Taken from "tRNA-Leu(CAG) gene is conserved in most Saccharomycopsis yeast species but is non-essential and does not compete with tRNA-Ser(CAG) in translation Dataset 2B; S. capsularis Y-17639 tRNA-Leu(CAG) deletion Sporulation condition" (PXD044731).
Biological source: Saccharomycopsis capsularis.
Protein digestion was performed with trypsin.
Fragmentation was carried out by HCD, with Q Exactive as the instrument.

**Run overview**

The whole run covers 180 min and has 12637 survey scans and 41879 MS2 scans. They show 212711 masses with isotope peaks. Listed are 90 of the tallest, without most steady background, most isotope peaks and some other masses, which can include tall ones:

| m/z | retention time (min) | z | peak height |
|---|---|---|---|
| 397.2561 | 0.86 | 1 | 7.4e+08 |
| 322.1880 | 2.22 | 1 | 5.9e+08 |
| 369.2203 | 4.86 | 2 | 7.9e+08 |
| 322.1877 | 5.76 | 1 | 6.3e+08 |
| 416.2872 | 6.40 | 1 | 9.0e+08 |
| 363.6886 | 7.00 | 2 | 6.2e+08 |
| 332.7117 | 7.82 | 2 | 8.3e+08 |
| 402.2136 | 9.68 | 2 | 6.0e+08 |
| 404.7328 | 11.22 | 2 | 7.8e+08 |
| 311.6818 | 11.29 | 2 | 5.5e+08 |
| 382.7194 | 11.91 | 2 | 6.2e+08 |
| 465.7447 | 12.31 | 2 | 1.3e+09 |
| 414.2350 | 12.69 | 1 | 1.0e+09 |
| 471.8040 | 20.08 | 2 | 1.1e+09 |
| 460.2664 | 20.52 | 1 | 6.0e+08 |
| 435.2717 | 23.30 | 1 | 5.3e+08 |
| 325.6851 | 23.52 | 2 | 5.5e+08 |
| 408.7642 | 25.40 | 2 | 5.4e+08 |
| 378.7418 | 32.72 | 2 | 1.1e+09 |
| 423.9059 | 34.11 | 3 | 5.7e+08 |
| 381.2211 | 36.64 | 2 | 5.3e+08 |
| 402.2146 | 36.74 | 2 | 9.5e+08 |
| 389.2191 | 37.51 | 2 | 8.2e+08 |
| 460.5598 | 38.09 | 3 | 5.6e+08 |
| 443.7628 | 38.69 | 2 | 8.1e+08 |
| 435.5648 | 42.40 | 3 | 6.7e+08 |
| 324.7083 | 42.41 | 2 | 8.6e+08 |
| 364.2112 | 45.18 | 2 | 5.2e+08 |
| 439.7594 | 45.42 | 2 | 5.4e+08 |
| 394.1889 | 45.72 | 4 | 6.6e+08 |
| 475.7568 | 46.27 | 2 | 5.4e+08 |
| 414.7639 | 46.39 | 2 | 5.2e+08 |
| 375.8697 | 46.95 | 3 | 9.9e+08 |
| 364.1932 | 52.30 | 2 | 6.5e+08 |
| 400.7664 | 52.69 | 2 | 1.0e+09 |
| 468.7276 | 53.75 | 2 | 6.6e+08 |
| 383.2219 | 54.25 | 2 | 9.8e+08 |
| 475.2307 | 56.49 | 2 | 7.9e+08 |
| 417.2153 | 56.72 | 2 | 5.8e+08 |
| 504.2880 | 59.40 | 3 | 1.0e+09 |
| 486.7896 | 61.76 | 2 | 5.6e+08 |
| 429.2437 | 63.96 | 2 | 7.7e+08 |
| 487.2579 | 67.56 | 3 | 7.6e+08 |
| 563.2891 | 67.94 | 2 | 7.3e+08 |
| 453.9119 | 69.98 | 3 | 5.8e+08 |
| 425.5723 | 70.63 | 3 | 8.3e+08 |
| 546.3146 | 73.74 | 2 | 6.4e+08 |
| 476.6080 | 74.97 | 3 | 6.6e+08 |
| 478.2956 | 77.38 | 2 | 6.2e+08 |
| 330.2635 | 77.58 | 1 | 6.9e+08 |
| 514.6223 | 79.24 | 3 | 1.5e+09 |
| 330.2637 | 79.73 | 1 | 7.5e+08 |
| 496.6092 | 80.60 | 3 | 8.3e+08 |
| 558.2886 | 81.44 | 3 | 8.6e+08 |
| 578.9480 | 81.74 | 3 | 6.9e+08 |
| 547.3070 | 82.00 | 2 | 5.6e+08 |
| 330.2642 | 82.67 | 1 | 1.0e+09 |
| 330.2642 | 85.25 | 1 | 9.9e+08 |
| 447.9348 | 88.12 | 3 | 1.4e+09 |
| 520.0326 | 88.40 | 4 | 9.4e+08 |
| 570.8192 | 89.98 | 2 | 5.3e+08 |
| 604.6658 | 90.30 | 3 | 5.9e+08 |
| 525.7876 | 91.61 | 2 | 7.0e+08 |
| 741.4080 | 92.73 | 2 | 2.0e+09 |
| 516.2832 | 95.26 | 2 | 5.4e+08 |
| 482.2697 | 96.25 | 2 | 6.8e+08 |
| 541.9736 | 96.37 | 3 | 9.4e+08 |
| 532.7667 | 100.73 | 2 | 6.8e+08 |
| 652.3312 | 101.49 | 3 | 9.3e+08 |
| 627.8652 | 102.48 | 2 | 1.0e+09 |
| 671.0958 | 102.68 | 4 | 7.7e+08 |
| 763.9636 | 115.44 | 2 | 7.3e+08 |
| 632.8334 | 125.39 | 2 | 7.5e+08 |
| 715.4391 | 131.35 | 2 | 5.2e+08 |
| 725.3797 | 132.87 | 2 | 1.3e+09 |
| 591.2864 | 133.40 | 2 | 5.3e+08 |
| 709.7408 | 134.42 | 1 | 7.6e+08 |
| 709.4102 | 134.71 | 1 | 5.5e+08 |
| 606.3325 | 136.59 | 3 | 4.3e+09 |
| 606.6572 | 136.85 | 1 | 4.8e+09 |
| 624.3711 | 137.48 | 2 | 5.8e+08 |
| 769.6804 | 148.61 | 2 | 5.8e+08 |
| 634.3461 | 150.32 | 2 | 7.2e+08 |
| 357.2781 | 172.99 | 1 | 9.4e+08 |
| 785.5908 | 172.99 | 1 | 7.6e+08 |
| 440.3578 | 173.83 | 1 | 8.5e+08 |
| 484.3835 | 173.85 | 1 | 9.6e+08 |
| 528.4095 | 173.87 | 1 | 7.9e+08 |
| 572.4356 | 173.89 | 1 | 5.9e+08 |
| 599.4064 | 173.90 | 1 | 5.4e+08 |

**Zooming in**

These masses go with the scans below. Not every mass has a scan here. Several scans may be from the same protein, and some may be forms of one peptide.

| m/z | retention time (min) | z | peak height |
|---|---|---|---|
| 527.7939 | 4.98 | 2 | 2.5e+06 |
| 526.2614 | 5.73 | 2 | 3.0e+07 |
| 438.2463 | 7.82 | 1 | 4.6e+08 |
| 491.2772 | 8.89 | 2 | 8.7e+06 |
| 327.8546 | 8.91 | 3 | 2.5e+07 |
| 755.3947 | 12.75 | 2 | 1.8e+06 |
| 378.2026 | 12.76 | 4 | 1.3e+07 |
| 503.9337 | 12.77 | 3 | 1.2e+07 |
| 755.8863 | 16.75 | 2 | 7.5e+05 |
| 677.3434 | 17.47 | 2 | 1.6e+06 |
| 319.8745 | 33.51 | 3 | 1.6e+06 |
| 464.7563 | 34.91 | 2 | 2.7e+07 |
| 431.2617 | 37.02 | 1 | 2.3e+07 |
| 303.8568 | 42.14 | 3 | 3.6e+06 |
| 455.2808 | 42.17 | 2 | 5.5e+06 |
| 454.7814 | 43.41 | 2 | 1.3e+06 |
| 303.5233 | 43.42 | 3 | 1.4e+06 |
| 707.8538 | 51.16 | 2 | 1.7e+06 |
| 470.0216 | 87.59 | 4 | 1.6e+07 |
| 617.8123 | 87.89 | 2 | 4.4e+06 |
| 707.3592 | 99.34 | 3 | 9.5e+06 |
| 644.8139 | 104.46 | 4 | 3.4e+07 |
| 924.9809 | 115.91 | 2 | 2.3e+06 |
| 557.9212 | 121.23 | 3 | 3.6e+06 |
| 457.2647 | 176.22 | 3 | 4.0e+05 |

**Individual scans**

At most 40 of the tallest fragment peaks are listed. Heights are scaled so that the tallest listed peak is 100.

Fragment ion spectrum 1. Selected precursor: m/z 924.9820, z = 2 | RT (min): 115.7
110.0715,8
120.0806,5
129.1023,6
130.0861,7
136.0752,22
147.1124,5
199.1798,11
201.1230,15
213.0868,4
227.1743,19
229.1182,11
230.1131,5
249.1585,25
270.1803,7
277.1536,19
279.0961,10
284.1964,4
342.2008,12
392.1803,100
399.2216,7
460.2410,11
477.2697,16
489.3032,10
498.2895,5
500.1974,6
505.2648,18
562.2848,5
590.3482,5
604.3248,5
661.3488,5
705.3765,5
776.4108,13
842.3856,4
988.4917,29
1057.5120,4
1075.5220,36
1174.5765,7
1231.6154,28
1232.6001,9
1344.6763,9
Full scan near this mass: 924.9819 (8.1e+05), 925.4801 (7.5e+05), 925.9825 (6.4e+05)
Suggested sequence: no reliable match

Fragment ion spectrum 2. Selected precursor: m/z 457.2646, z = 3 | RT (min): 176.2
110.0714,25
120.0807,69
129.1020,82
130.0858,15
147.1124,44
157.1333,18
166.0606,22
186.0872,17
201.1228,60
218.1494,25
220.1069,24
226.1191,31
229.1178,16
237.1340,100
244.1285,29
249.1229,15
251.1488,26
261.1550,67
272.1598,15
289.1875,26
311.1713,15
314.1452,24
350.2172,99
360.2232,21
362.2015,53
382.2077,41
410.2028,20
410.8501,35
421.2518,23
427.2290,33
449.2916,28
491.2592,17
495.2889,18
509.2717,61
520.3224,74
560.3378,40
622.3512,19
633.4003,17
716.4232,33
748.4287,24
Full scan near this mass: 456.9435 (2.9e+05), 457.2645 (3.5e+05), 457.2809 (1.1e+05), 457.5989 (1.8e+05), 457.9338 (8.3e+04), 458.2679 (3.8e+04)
Suggested sequence: VHLVAIDIFTNK
Probability: 0.99
Lower-ranked matches: none close
Ion assignments: 237.13 (b2); 350.22 (b3); 129.10 (y1-18); 520.32 (b5); 120.08 (F immonium); 261.16 (y2); 509.27 (y4); 201.12 (ID-28 internal); 362.20 (y3); 147.11 (y1); 244.13 (y2-17); 251.15 (HL internal); 110.07 (H immonium); 748.43 (b7); 421.25 (HLVA internal); 622.35 (y5); 491.26 (y4-18); 633.40 (b6); 229.12 (ID internal); 130.09 (y1-17); 249.12 (FT internal)

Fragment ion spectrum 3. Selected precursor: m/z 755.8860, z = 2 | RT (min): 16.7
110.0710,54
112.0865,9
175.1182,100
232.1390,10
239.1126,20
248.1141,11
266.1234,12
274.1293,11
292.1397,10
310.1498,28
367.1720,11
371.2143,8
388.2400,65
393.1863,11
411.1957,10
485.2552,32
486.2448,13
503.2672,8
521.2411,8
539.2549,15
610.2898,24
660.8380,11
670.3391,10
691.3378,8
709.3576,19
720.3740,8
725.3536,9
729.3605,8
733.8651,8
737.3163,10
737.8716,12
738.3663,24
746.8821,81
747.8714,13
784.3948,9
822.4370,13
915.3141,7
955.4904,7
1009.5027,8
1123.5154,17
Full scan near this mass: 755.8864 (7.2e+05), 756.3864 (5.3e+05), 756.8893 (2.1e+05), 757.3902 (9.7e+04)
Suggested sequence: ATHTQAVLGEN[Deamidated]GRR
Probability: 0.99
Lower-ranked matches: none close
Ion assignments: 175.12 (y1); 746.88 (precursor-18^2); 388.24 (y3); 110.07 (H immonium); 485.26 (y4-18); 310.15 (b3); 610.29 (b6); 239.11 (TH internal); 709.36 (b7); 1123.52 (b11); 539.25 (b5); 486.24 (y4-17); 822.44 (b8); 393.19 (b4-18); 660.84 (y12-18^2); 367.17 (HTQ internal); 411.20 (b4); 292.14 (b3-18); 112.09 (R-17 immonium); 784.39 (y7-18); 503.27 (y4); 720.37 (y13^2); 521.24 (b5-18); 371.21 (y3-17); 955.49 (y9-17)

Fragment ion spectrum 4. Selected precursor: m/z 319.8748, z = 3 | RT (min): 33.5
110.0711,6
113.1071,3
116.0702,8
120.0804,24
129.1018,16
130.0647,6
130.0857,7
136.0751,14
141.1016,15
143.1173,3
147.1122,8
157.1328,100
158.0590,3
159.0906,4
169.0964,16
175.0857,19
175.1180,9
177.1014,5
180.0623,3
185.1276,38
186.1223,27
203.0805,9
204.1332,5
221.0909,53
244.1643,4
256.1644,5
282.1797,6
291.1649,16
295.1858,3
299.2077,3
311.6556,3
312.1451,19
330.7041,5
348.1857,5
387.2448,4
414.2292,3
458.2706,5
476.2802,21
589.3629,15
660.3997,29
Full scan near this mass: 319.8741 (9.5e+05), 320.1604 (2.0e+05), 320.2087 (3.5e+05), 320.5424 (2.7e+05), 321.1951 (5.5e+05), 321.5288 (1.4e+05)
Suggested sequence: LALAIK[Carbamidomethyl]SGK
Probability: 0.75
Lower-ranked matches: none close
Ion assignments: 157.13 (a2); 185.13 (b2); 660.40 (y6); 186.12 (y2-18); 476.28 (y4); 129.10 (y1-18); 291.16 (y3); 589.36 (y5); 147.11 (y1); 130.09 (y1-17); 282.18 (y8^3); 256.16 (ALA internal); 330.70 (y6^2); 458.27 (y4-18); 204.13 (y2); 387.24 (y7^2); 295.19 (y5^2); 299.21 (IK[Carbamidomethyl] internal)

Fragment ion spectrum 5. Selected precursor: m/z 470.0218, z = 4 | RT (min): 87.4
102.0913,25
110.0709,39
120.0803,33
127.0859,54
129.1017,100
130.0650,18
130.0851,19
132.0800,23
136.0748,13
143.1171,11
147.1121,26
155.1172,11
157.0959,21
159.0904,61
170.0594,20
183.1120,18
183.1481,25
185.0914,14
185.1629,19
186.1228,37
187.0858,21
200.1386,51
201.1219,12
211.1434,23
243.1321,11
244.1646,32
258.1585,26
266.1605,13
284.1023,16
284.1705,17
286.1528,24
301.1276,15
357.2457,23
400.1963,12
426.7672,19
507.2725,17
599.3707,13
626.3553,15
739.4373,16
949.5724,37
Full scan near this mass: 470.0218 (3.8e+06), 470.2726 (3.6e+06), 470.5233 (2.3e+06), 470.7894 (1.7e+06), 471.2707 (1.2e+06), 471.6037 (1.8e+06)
Suggested sequence: VWNIQTGKPILTLQHK at M+1
Probability: 0.45
Lower-ranked matches: VWNIQ[Deamidated]TGKPILTLQHK - 0.35; VWN[Deamidated]IQTGKPILTLQHK - 0.15
Deamidation and a 13C precursor both add about 1 Da.
Ion assignments (first sequence): 129.10 (y1-18); 159.09 (W immonium); 110.07 (H immonium); 949.57 (y8); 258.16 (a2); 147.11 (y1); 286.15 (b2); 426.77 (y7^2); 130.09 (y1-17); 284.17 (y2); 739.44 (y6); 626.36 (y5); 266.16 (y2-18); 400.20 (b3)

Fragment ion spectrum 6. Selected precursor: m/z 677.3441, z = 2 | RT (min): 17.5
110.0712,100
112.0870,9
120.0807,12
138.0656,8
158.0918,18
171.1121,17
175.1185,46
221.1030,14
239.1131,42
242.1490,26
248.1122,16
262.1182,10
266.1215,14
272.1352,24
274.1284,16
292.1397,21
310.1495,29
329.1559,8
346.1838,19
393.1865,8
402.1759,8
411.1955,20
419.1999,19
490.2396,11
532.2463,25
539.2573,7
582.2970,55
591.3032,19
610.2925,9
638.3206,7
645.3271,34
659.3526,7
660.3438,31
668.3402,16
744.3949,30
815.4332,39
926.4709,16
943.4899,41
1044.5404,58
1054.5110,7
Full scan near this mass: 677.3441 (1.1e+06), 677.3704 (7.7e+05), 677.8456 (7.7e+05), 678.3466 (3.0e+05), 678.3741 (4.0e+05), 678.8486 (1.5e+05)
Relative to scan 3, the neutral mass is about 157.08 Da lighter. Recurring here: that scan's b3, b4, b5, b6 and y1. Moved by the same mass: that scan's y4 to 346.18 (y3 here).
Suggested sequence: ATHTQAVLGENGR
Probability: 0.99
Lower-ranked matches: none close
Ion assignments: 110.07 (H immonium); 1044.54 (y10); 582.30 (y11-18^2); 175.12 (y1); 239.11 (TH internal); 943.49 (y9); 815.43 (y8); 645.33 (y6); 744.39 (y7); 310.15 (b3); 532.25 (y5); 292.14 (b3-18); 411.20 (b4); 346.18 (y3); 591.30 (y11^2); 158.09 (y1-17); 171.11 (AV internal); 926.47 (y9-17); 668.34 (precursor-18^2); 221.10 (TH-18 internal); 112.09 (R-17 immonium); 610.29 (b6); 393.19 (b4-18); 329.16 (y3-17); 539.26 (b5)

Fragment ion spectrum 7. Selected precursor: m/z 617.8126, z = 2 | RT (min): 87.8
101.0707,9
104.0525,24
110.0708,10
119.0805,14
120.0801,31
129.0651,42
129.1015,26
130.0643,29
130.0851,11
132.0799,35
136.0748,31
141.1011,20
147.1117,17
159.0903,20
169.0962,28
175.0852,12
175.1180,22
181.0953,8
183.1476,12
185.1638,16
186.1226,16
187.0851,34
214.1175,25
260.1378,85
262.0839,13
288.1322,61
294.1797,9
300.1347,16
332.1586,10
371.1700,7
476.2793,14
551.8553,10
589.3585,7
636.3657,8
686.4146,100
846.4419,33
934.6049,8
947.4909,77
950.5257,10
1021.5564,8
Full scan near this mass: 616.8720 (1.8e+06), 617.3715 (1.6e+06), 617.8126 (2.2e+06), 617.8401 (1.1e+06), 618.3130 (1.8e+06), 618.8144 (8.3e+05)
Suggested sequence: TWTC[Carbamidomethyl]PLTLSR
Probability: 0.99
Lower-ranked matches: none close
Ion assignments: 686.41 (y6); 260.14 (a2); 947.49 (y8); 288.13 (b2); 846.44 (y7); 175.12 (y1); 159.09 (W immonium); 476.28 (y4); 262.08 (TC[Carbamidomethyl] internal); 371.17 (b3-18); 589.36 (y5)

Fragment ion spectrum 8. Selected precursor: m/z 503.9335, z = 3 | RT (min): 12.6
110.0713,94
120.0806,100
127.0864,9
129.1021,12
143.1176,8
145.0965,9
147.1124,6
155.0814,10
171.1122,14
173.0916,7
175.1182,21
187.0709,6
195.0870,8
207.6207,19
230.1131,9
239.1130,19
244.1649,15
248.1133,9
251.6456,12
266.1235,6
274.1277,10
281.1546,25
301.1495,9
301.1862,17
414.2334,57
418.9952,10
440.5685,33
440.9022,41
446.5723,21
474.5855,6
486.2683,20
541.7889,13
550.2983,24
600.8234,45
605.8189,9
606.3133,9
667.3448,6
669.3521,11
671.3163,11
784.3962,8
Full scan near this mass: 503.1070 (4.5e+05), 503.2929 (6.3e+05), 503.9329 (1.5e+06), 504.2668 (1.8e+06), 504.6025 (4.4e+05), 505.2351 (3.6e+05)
Suggested sequence: ATHTQAVLGENGRR
Probability: 0.90
Lower-ranked matches: none close
Ion assignments: 110.07 (H immonium); 600.82 (y11^2); 550.30 (y10^2); 446.57 (y12^3); 175.12 (y1); 486.27 (y9^2); 541.79 (y10-17^2); 251.65 (y4^2); 671.32 (y6-17); 669.35 (y12^2); 155.08 (b2-18); 301.15 (TQA internal); 145.10 (a2); 784.40 (y7-17); 173.09 (b2)

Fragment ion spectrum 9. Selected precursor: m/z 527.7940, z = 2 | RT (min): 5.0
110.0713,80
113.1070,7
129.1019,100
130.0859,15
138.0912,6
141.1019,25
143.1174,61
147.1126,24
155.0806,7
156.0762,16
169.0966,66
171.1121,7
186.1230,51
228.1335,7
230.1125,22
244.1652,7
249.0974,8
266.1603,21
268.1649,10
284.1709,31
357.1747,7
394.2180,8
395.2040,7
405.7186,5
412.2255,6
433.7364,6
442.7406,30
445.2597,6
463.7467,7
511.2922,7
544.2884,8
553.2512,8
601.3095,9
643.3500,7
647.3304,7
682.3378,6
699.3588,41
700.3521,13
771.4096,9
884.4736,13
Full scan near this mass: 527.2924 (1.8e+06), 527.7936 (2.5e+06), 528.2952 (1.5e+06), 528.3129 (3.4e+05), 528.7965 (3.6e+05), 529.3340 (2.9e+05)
Suggested sequence: AVK[Carbamidomethyl]GMVQHK
Probability: 0.75
Lower-ranked matches: none close
Ion assignments: 129.10 (y1-18); 110.07 (H immonium); 143.12 (a2); 699.36 (y6); 284.17 (y2); 442.74 (y7^2); 147.11 (y1); 266.16 (y2-18); 130.09 (y1-17); 884.47 (y7); 771.41 (b7); 394.22 (y3-18); 544.29 (b5); 395.20 (y3-17); 643.35 (b6); 171.11 (b2); 228.13 (VQ internal); 511.29 (y4); 412.23 (y3); 682.34 (y6-17)

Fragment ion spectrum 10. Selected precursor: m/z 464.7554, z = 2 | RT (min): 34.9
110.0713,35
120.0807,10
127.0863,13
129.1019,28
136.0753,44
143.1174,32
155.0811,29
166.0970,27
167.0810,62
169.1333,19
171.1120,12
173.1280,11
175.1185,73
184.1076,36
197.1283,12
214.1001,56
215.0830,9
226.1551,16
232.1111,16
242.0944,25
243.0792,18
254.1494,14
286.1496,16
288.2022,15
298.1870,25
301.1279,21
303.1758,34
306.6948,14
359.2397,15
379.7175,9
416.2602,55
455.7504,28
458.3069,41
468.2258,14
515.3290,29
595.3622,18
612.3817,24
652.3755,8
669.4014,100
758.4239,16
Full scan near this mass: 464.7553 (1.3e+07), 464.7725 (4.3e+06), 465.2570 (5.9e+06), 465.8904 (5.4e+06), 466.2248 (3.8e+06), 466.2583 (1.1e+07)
Suggested sequence: QMGPVIQR
Probability: 0.99
Lower-ranked matches: none close
Ion assignments: 669.40 (y6); 175.12 (y1); 416.26 (y3); 303.18 (y2); 515.33 (y4); 155.08 (GP internal); 455.75 (precursor-18^2); 242.09 (b2-18); 612.38 (y5); 169.13 (PV-28 internal); 243.08 (b2-17); 286.15 (y2-17); 232.11 (a2); 306.69 (y5^2); 254.15 (GPV internal); 127.09 (GP-28 internal); 197.13 (PV internal); 652.38 (y6-17)

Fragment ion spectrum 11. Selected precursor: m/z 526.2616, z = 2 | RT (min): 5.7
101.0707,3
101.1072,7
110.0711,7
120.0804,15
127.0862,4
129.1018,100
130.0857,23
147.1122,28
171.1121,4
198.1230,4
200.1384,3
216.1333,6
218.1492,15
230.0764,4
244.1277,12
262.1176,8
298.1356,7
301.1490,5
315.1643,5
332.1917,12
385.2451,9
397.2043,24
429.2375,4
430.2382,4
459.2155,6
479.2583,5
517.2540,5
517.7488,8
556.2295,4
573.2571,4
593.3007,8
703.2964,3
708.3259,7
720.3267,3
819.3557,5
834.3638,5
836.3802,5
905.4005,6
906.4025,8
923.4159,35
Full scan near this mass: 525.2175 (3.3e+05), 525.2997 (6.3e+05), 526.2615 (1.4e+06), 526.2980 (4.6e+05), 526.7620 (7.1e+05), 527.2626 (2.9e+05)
Suggested sequence: KSAD[Carbamidomethyl]NFNAK
Probability: 0.50
Lower-ranked matches: none close
Ion assignments: 129.10 (y1-18); 923.42 (y8); 147.11 (y1); 130.09 (y1-17); 218.15 (y2); 120.08 (F immonium); 332.19 (y3); 593.30 (y5); 906.40 (y8-17); 517.75 (precursor-17^2); 262.12 (NF internal); 101.11 (a1); 216.13 (b2); 905.40 (b8); 459.22 (b4); 517.25 (precursor-18^2); 819.36 (y7-17); 836.38 (y7); 479.26 (y4); 315.16 (y3-17); 834.36 (b7); 198.12 (b2-18); 573.26 (b5); 556.23 (b5-17); 720.33 (b6); 200.14 (y2-18); 703.30 (b6-17)

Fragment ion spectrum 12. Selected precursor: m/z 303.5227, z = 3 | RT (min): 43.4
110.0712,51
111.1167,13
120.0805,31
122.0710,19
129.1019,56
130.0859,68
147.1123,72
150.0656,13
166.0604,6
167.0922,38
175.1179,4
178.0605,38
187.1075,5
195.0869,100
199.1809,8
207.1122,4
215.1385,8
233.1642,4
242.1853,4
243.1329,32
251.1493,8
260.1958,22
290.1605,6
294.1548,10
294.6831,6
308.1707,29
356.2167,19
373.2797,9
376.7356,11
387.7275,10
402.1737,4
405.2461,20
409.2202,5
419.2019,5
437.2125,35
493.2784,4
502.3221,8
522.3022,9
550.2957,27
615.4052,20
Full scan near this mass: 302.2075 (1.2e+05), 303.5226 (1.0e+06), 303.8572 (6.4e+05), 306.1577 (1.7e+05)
Suggested sequence: VGHLELIK
Probability: 0.99
Lower-ranked matches: none close
Ion assignments: 195.09 (GH internal); 147.11 (y1); 130.09 (y1-17); 129.10 (a2); 110.07 (H immonium); 167.09 (GH-28 internal); 437.21 (GHLE internal); 243.13 (LE internal); 308.17 (GHL internal); 260.20 (y2); 615.41 (y5); 405.25 (y7^2); 356.22 (LEL internal); 376.74 (y6^2); 294.15 (b3); 373.28 (y3); 215.14 (LE-28 internal); 251.15 (HL internal); 502.32 (y4); 493.28 (HLEL internal); 242.19 (y2-18)

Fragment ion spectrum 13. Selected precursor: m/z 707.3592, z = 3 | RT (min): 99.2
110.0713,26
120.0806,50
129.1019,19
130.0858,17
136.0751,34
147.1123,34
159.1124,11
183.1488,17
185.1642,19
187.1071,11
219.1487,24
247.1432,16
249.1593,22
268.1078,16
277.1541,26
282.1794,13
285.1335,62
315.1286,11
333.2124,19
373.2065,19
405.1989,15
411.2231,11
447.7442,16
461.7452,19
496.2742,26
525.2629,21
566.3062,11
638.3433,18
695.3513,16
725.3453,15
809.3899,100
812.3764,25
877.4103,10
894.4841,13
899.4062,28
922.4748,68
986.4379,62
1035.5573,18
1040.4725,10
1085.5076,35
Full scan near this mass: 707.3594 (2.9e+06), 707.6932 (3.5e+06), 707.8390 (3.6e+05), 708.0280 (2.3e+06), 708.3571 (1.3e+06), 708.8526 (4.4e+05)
Suggested sequence: FHPLAENILVSSSNDYSVK
Probability: 0.99
Lower-ranked matches: none close
Ion assignments: 809.39 (b7); 922.47 (b8); 285.13 (b2); 986.44 (y9); 120.08 (F immonium); 1085.51 (y10); 136.08 (Y immonium); 147.11 (y1); 899.41 (y8); 110.07 (H immonium); 496.27 (y4); 812.38 (y7); 525.26 (PLAEN internal); 333.21 (y3); 461.75 (b8^2); 129.10 (y1-18); 1035.56 (b9); 130.09 (y1-17); 695.35 (b6); 405.20 (b7^2); 725.35 (y6); 894.48 (a8); 282.18 (PLA internal); 411.22 (PLAE internal); 159.11 (VS-28 internal); 315.13 (AEN internal); 187.11 (VS internal); 566.31 (b5)

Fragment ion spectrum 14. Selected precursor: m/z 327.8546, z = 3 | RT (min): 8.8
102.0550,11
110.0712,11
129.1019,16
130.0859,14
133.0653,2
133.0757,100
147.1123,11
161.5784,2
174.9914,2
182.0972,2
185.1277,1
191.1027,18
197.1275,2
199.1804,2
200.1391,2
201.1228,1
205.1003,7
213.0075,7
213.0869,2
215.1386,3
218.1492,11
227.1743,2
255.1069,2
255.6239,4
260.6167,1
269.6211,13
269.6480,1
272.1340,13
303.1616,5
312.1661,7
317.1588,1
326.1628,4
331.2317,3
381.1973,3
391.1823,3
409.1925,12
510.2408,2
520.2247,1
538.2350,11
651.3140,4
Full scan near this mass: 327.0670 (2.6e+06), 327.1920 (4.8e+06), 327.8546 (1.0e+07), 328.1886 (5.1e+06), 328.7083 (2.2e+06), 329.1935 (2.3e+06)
Suggested sequence: RDHEILAK
Probability: 0.99
Lower-ranked matches: none close
Ion assignments: 129.10 (y1-18); 130.09 (y1-17); 269.62 (b4^2); 272.13 (b2); 409.19 (b3); 538.24 (b4); 218.15 (y2); 102.06 (E immonium); 110.07 (H immonium); 147.11 (y1); 205.10 (b3^2); 326.16 (b5^2); 651.31 (b5); 331.23 (y3); 391.18 (b3-18); 381.20 (a3); 200.14 (y2-18); 510.24 (a4); 255.11 (b2-17); 317.16 (b5-18^2); 260.62 (b4-18^2); 520.22 (b4-18); 201.12 (y2-17)

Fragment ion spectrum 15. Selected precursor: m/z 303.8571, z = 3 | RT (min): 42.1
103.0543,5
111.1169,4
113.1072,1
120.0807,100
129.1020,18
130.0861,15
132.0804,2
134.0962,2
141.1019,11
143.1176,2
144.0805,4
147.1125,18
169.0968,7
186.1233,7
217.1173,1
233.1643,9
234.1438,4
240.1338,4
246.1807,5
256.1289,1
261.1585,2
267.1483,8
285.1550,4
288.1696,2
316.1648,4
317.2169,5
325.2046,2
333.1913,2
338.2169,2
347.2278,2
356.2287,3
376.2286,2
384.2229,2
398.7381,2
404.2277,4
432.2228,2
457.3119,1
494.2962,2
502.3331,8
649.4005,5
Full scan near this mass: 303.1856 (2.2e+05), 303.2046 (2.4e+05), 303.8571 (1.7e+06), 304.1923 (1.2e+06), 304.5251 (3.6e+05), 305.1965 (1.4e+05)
Suggested sequence: IFFK[Carbamidomethyl]AVK
Probability: 0.90
Lower-ranked matches: none close
Ion assignments: 120.08 (F immonium); 147.11 (y1); 129.10 (y1-18); 130.09 (y1-17); 233.16 (a2); 502.33 (y4); 317.22 (y3); 246.18 (y2); 649.40 (y5); 404.23 (FK[Carbamidomethyl]A internal); 356.23 (K[Carbamidomethyl]AV internal); 288.17 (b4-18^2); 325.20 (y5^2); 261.16 (b2); 398.74 (y6^2); 333.19 (FK[Carbamidomethyl] internal)

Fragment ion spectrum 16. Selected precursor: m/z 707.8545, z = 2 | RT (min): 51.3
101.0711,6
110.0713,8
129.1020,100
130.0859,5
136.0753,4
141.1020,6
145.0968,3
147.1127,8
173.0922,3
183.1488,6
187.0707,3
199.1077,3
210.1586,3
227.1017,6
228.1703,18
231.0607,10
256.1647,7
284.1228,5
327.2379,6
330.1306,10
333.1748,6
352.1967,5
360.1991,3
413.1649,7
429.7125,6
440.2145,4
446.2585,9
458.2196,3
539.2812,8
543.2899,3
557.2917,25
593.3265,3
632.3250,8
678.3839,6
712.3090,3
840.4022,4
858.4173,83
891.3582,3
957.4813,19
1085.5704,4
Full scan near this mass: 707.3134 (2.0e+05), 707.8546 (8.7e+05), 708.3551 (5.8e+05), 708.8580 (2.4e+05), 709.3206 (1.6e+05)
Suggested sequence: unidentified

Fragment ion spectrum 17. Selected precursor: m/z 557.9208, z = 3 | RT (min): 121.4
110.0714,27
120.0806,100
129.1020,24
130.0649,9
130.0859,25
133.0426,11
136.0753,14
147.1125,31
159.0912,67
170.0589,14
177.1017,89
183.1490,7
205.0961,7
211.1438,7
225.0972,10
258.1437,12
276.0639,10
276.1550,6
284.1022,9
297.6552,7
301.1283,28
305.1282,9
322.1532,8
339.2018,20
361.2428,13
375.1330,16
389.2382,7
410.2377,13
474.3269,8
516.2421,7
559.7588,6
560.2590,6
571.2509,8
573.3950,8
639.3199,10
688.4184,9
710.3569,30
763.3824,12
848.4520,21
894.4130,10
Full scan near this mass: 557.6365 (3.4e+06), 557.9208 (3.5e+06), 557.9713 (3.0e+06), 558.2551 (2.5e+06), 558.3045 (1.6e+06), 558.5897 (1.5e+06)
Suggested sequence: GFWYSHMGWMLEK
Probability: 0.99
Lower-ranked matches: none close
Ion assignments: 120.08 (F immonium); 177.10 (a2); 159.09 (W immonium); 147.11 (y1); 110.07 (H immonium); 130.09 (y1-17); 129.10 (y1-18); 136.08 (Y immonium); 763.38 (y6); 258.14 (y2-18); 894.41 (y7); 225.10 (SH internal); 389.24 (y3); 205.10 (b2); 516.24 (y8^2); 276.16 (y2); 560.26 (y9^2+i); 559.76 (y9^2)

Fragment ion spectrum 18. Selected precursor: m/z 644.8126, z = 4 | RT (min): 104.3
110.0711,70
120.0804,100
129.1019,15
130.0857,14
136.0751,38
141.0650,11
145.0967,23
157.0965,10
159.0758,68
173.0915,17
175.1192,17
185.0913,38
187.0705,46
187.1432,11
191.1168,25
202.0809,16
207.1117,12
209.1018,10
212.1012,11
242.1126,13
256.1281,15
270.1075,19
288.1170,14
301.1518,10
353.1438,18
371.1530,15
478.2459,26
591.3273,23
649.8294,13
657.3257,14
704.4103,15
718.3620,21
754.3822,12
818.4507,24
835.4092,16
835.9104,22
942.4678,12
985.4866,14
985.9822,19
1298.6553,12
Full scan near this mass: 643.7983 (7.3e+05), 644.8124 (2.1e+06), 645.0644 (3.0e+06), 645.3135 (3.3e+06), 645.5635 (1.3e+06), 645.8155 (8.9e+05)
Suggested sequence: DATTAFSGGVYAHSNAAHNLLATMR
Probability: 0.90
Lower-ranked matches: none close
Ion assignments: 120.08 (F immonium); 110.07 (H immonium); 159.08 (a2); 187.07 (b2); 136.08 (Y immonium); 478.25 (y4); 818.45 (y7); 591.33 (y5); 145.10 (AT-28 internal); 835.91 (y15^2+i); 718.36 (y13^2); 270.11 (b3-18); 985.98 (y19^2+i); 173.09 (AT internal); 175.12 (y1); 202.08 (SN internal); 835.41 (y15^2); 371.15 (b4-18); 129.10 (GV-28 internal); 704.41 (y6); 288.12 (b3); 657.33 (y19^3); 985.49 (y19^2); 649.83 (y12^2); 1298.66 (y12); 157.10 (GV internal); 209.10 (AH internal); 301.15 (SGGV internal)

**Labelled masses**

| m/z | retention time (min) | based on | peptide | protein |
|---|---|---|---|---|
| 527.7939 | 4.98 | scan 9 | AVK[Carbamidomethyl]GMVQHK (uncertain) | Ribosomal 60S subunit protein L16A (A0AAV5QLA8), if the peptide is right |
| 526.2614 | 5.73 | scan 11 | KSAD[Carbamidomethyl]NFNAK (only a guess) | Ribosomal 60S subunit protein L30 (A0AAV5QMI7), if the peptide is right |
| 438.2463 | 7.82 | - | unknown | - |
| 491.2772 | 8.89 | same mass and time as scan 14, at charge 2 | RDHEILAK | Hsp10 protein (A0AAV5QEZ1) |
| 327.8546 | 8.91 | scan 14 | RDHEILAK | Hsp10 protein (A0AAV5QEZ1) |
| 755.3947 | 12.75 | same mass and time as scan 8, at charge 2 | ATHTQAVLGENGRR | Small ribosomal subunit protein uS3 (A0AAV5QRY9) |
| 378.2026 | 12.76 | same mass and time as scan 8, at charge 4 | ATHTQAVLGENGRR | Small ribosomal subunit protein uS3 (A0AAV5QRY9) |
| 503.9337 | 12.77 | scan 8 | ATHTQAVLGENGRR | Small ribosomal subunit protein uS3 (A0AAV5QRY9) |
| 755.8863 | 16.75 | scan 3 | ATHTQAVLGEN[Deamidated]GRR | Small ribosomal subunit protein uS3 (A0AAV5QRY9) |
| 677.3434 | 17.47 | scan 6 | ATHTQAVLGENGR | Small ribosomal subunit protein uS3 (A0AAV5QRY9) |
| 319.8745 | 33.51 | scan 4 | LALAIK[Carbamidomethyl]SGK (uncertain) | Ribosomal 60S subunit protein L30 (A0AAV5QMI7), if the peptide is right |
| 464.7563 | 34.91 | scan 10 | QMGPVIQR | Type I co-chaperone YDJ1 (A0AAV5QH13) |
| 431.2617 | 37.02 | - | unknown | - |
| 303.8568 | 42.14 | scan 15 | IFFK[Carbamidomethyl]AVK | Ribosomal 60S subunit protein L16A (A0AAV5QLA8) |
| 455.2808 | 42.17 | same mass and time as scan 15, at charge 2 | IFFK[Carbamidomethyl]AVK | Ribosomal 60S subunit protein L16A (A0AAV5QLA8) |
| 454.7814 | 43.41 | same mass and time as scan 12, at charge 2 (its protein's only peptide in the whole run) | VGHLELIK | Uncharacterized protein (A0AAV5QDH9) (rests on one peptide) |
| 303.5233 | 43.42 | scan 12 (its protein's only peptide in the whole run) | VGHLELIK | Uncharacterized protein (A0AAV5QDH9) (rests on one peptide) |
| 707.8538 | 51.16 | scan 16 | unknown | - |
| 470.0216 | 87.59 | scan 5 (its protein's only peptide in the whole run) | VWNIQTGKPILTLQHK at M+1 (uncertain) | Coronin (A0AAV5QPL8) (rests on one peptide) |
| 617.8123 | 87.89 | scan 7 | TWTC[Carbamidomethyl]PLTLSR | Protein transport protein SEC23 (A0AAV5QLT3) |
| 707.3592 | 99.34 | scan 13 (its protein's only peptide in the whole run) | FHPLAENILVSSSNDYSVK | Coronin (A0AAV5QPL8) (rests on one peptide) |
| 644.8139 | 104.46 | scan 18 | DATTAFSGGVYAHSNAAHNLLATMR | Acyl-CoA desaturase (A0AAV5QVT4) |
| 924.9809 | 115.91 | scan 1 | unknown | - |
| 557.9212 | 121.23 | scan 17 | GFWYSHMGWMLEK | Acyl-CoA desaturase (A0AAV5QVT4) |
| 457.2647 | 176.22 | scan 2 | VHLVAIDIFTNK | Eukaryotic translation initiation factor 5A (A0AAV5QQV7) |

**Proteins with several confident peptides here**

- Scans 3, 6 and 8: 2 peptides of Small ribosomal subunit protein uS3 (DASC09_042380, A0AAV5QRY9, Saccharomycopsis crataegensis). These scans cover residues 52-65 of its 242 residues.
- Scans 5 and 13: 2 peptides of Coronin (DASC09_038360, A0AAV5QPL8, Saccharomycopsis crataegensis). These scans cover residues 148-182 of its 639 residues.
- Scans 17 and 18: 2 peptides of Acyl-CoA desaturase (DASC09_060540, A0AAV5QVT4, Saccharomycopsis crataegensis). These scans cover residues 193-205 and 434-458 of its 486 residues.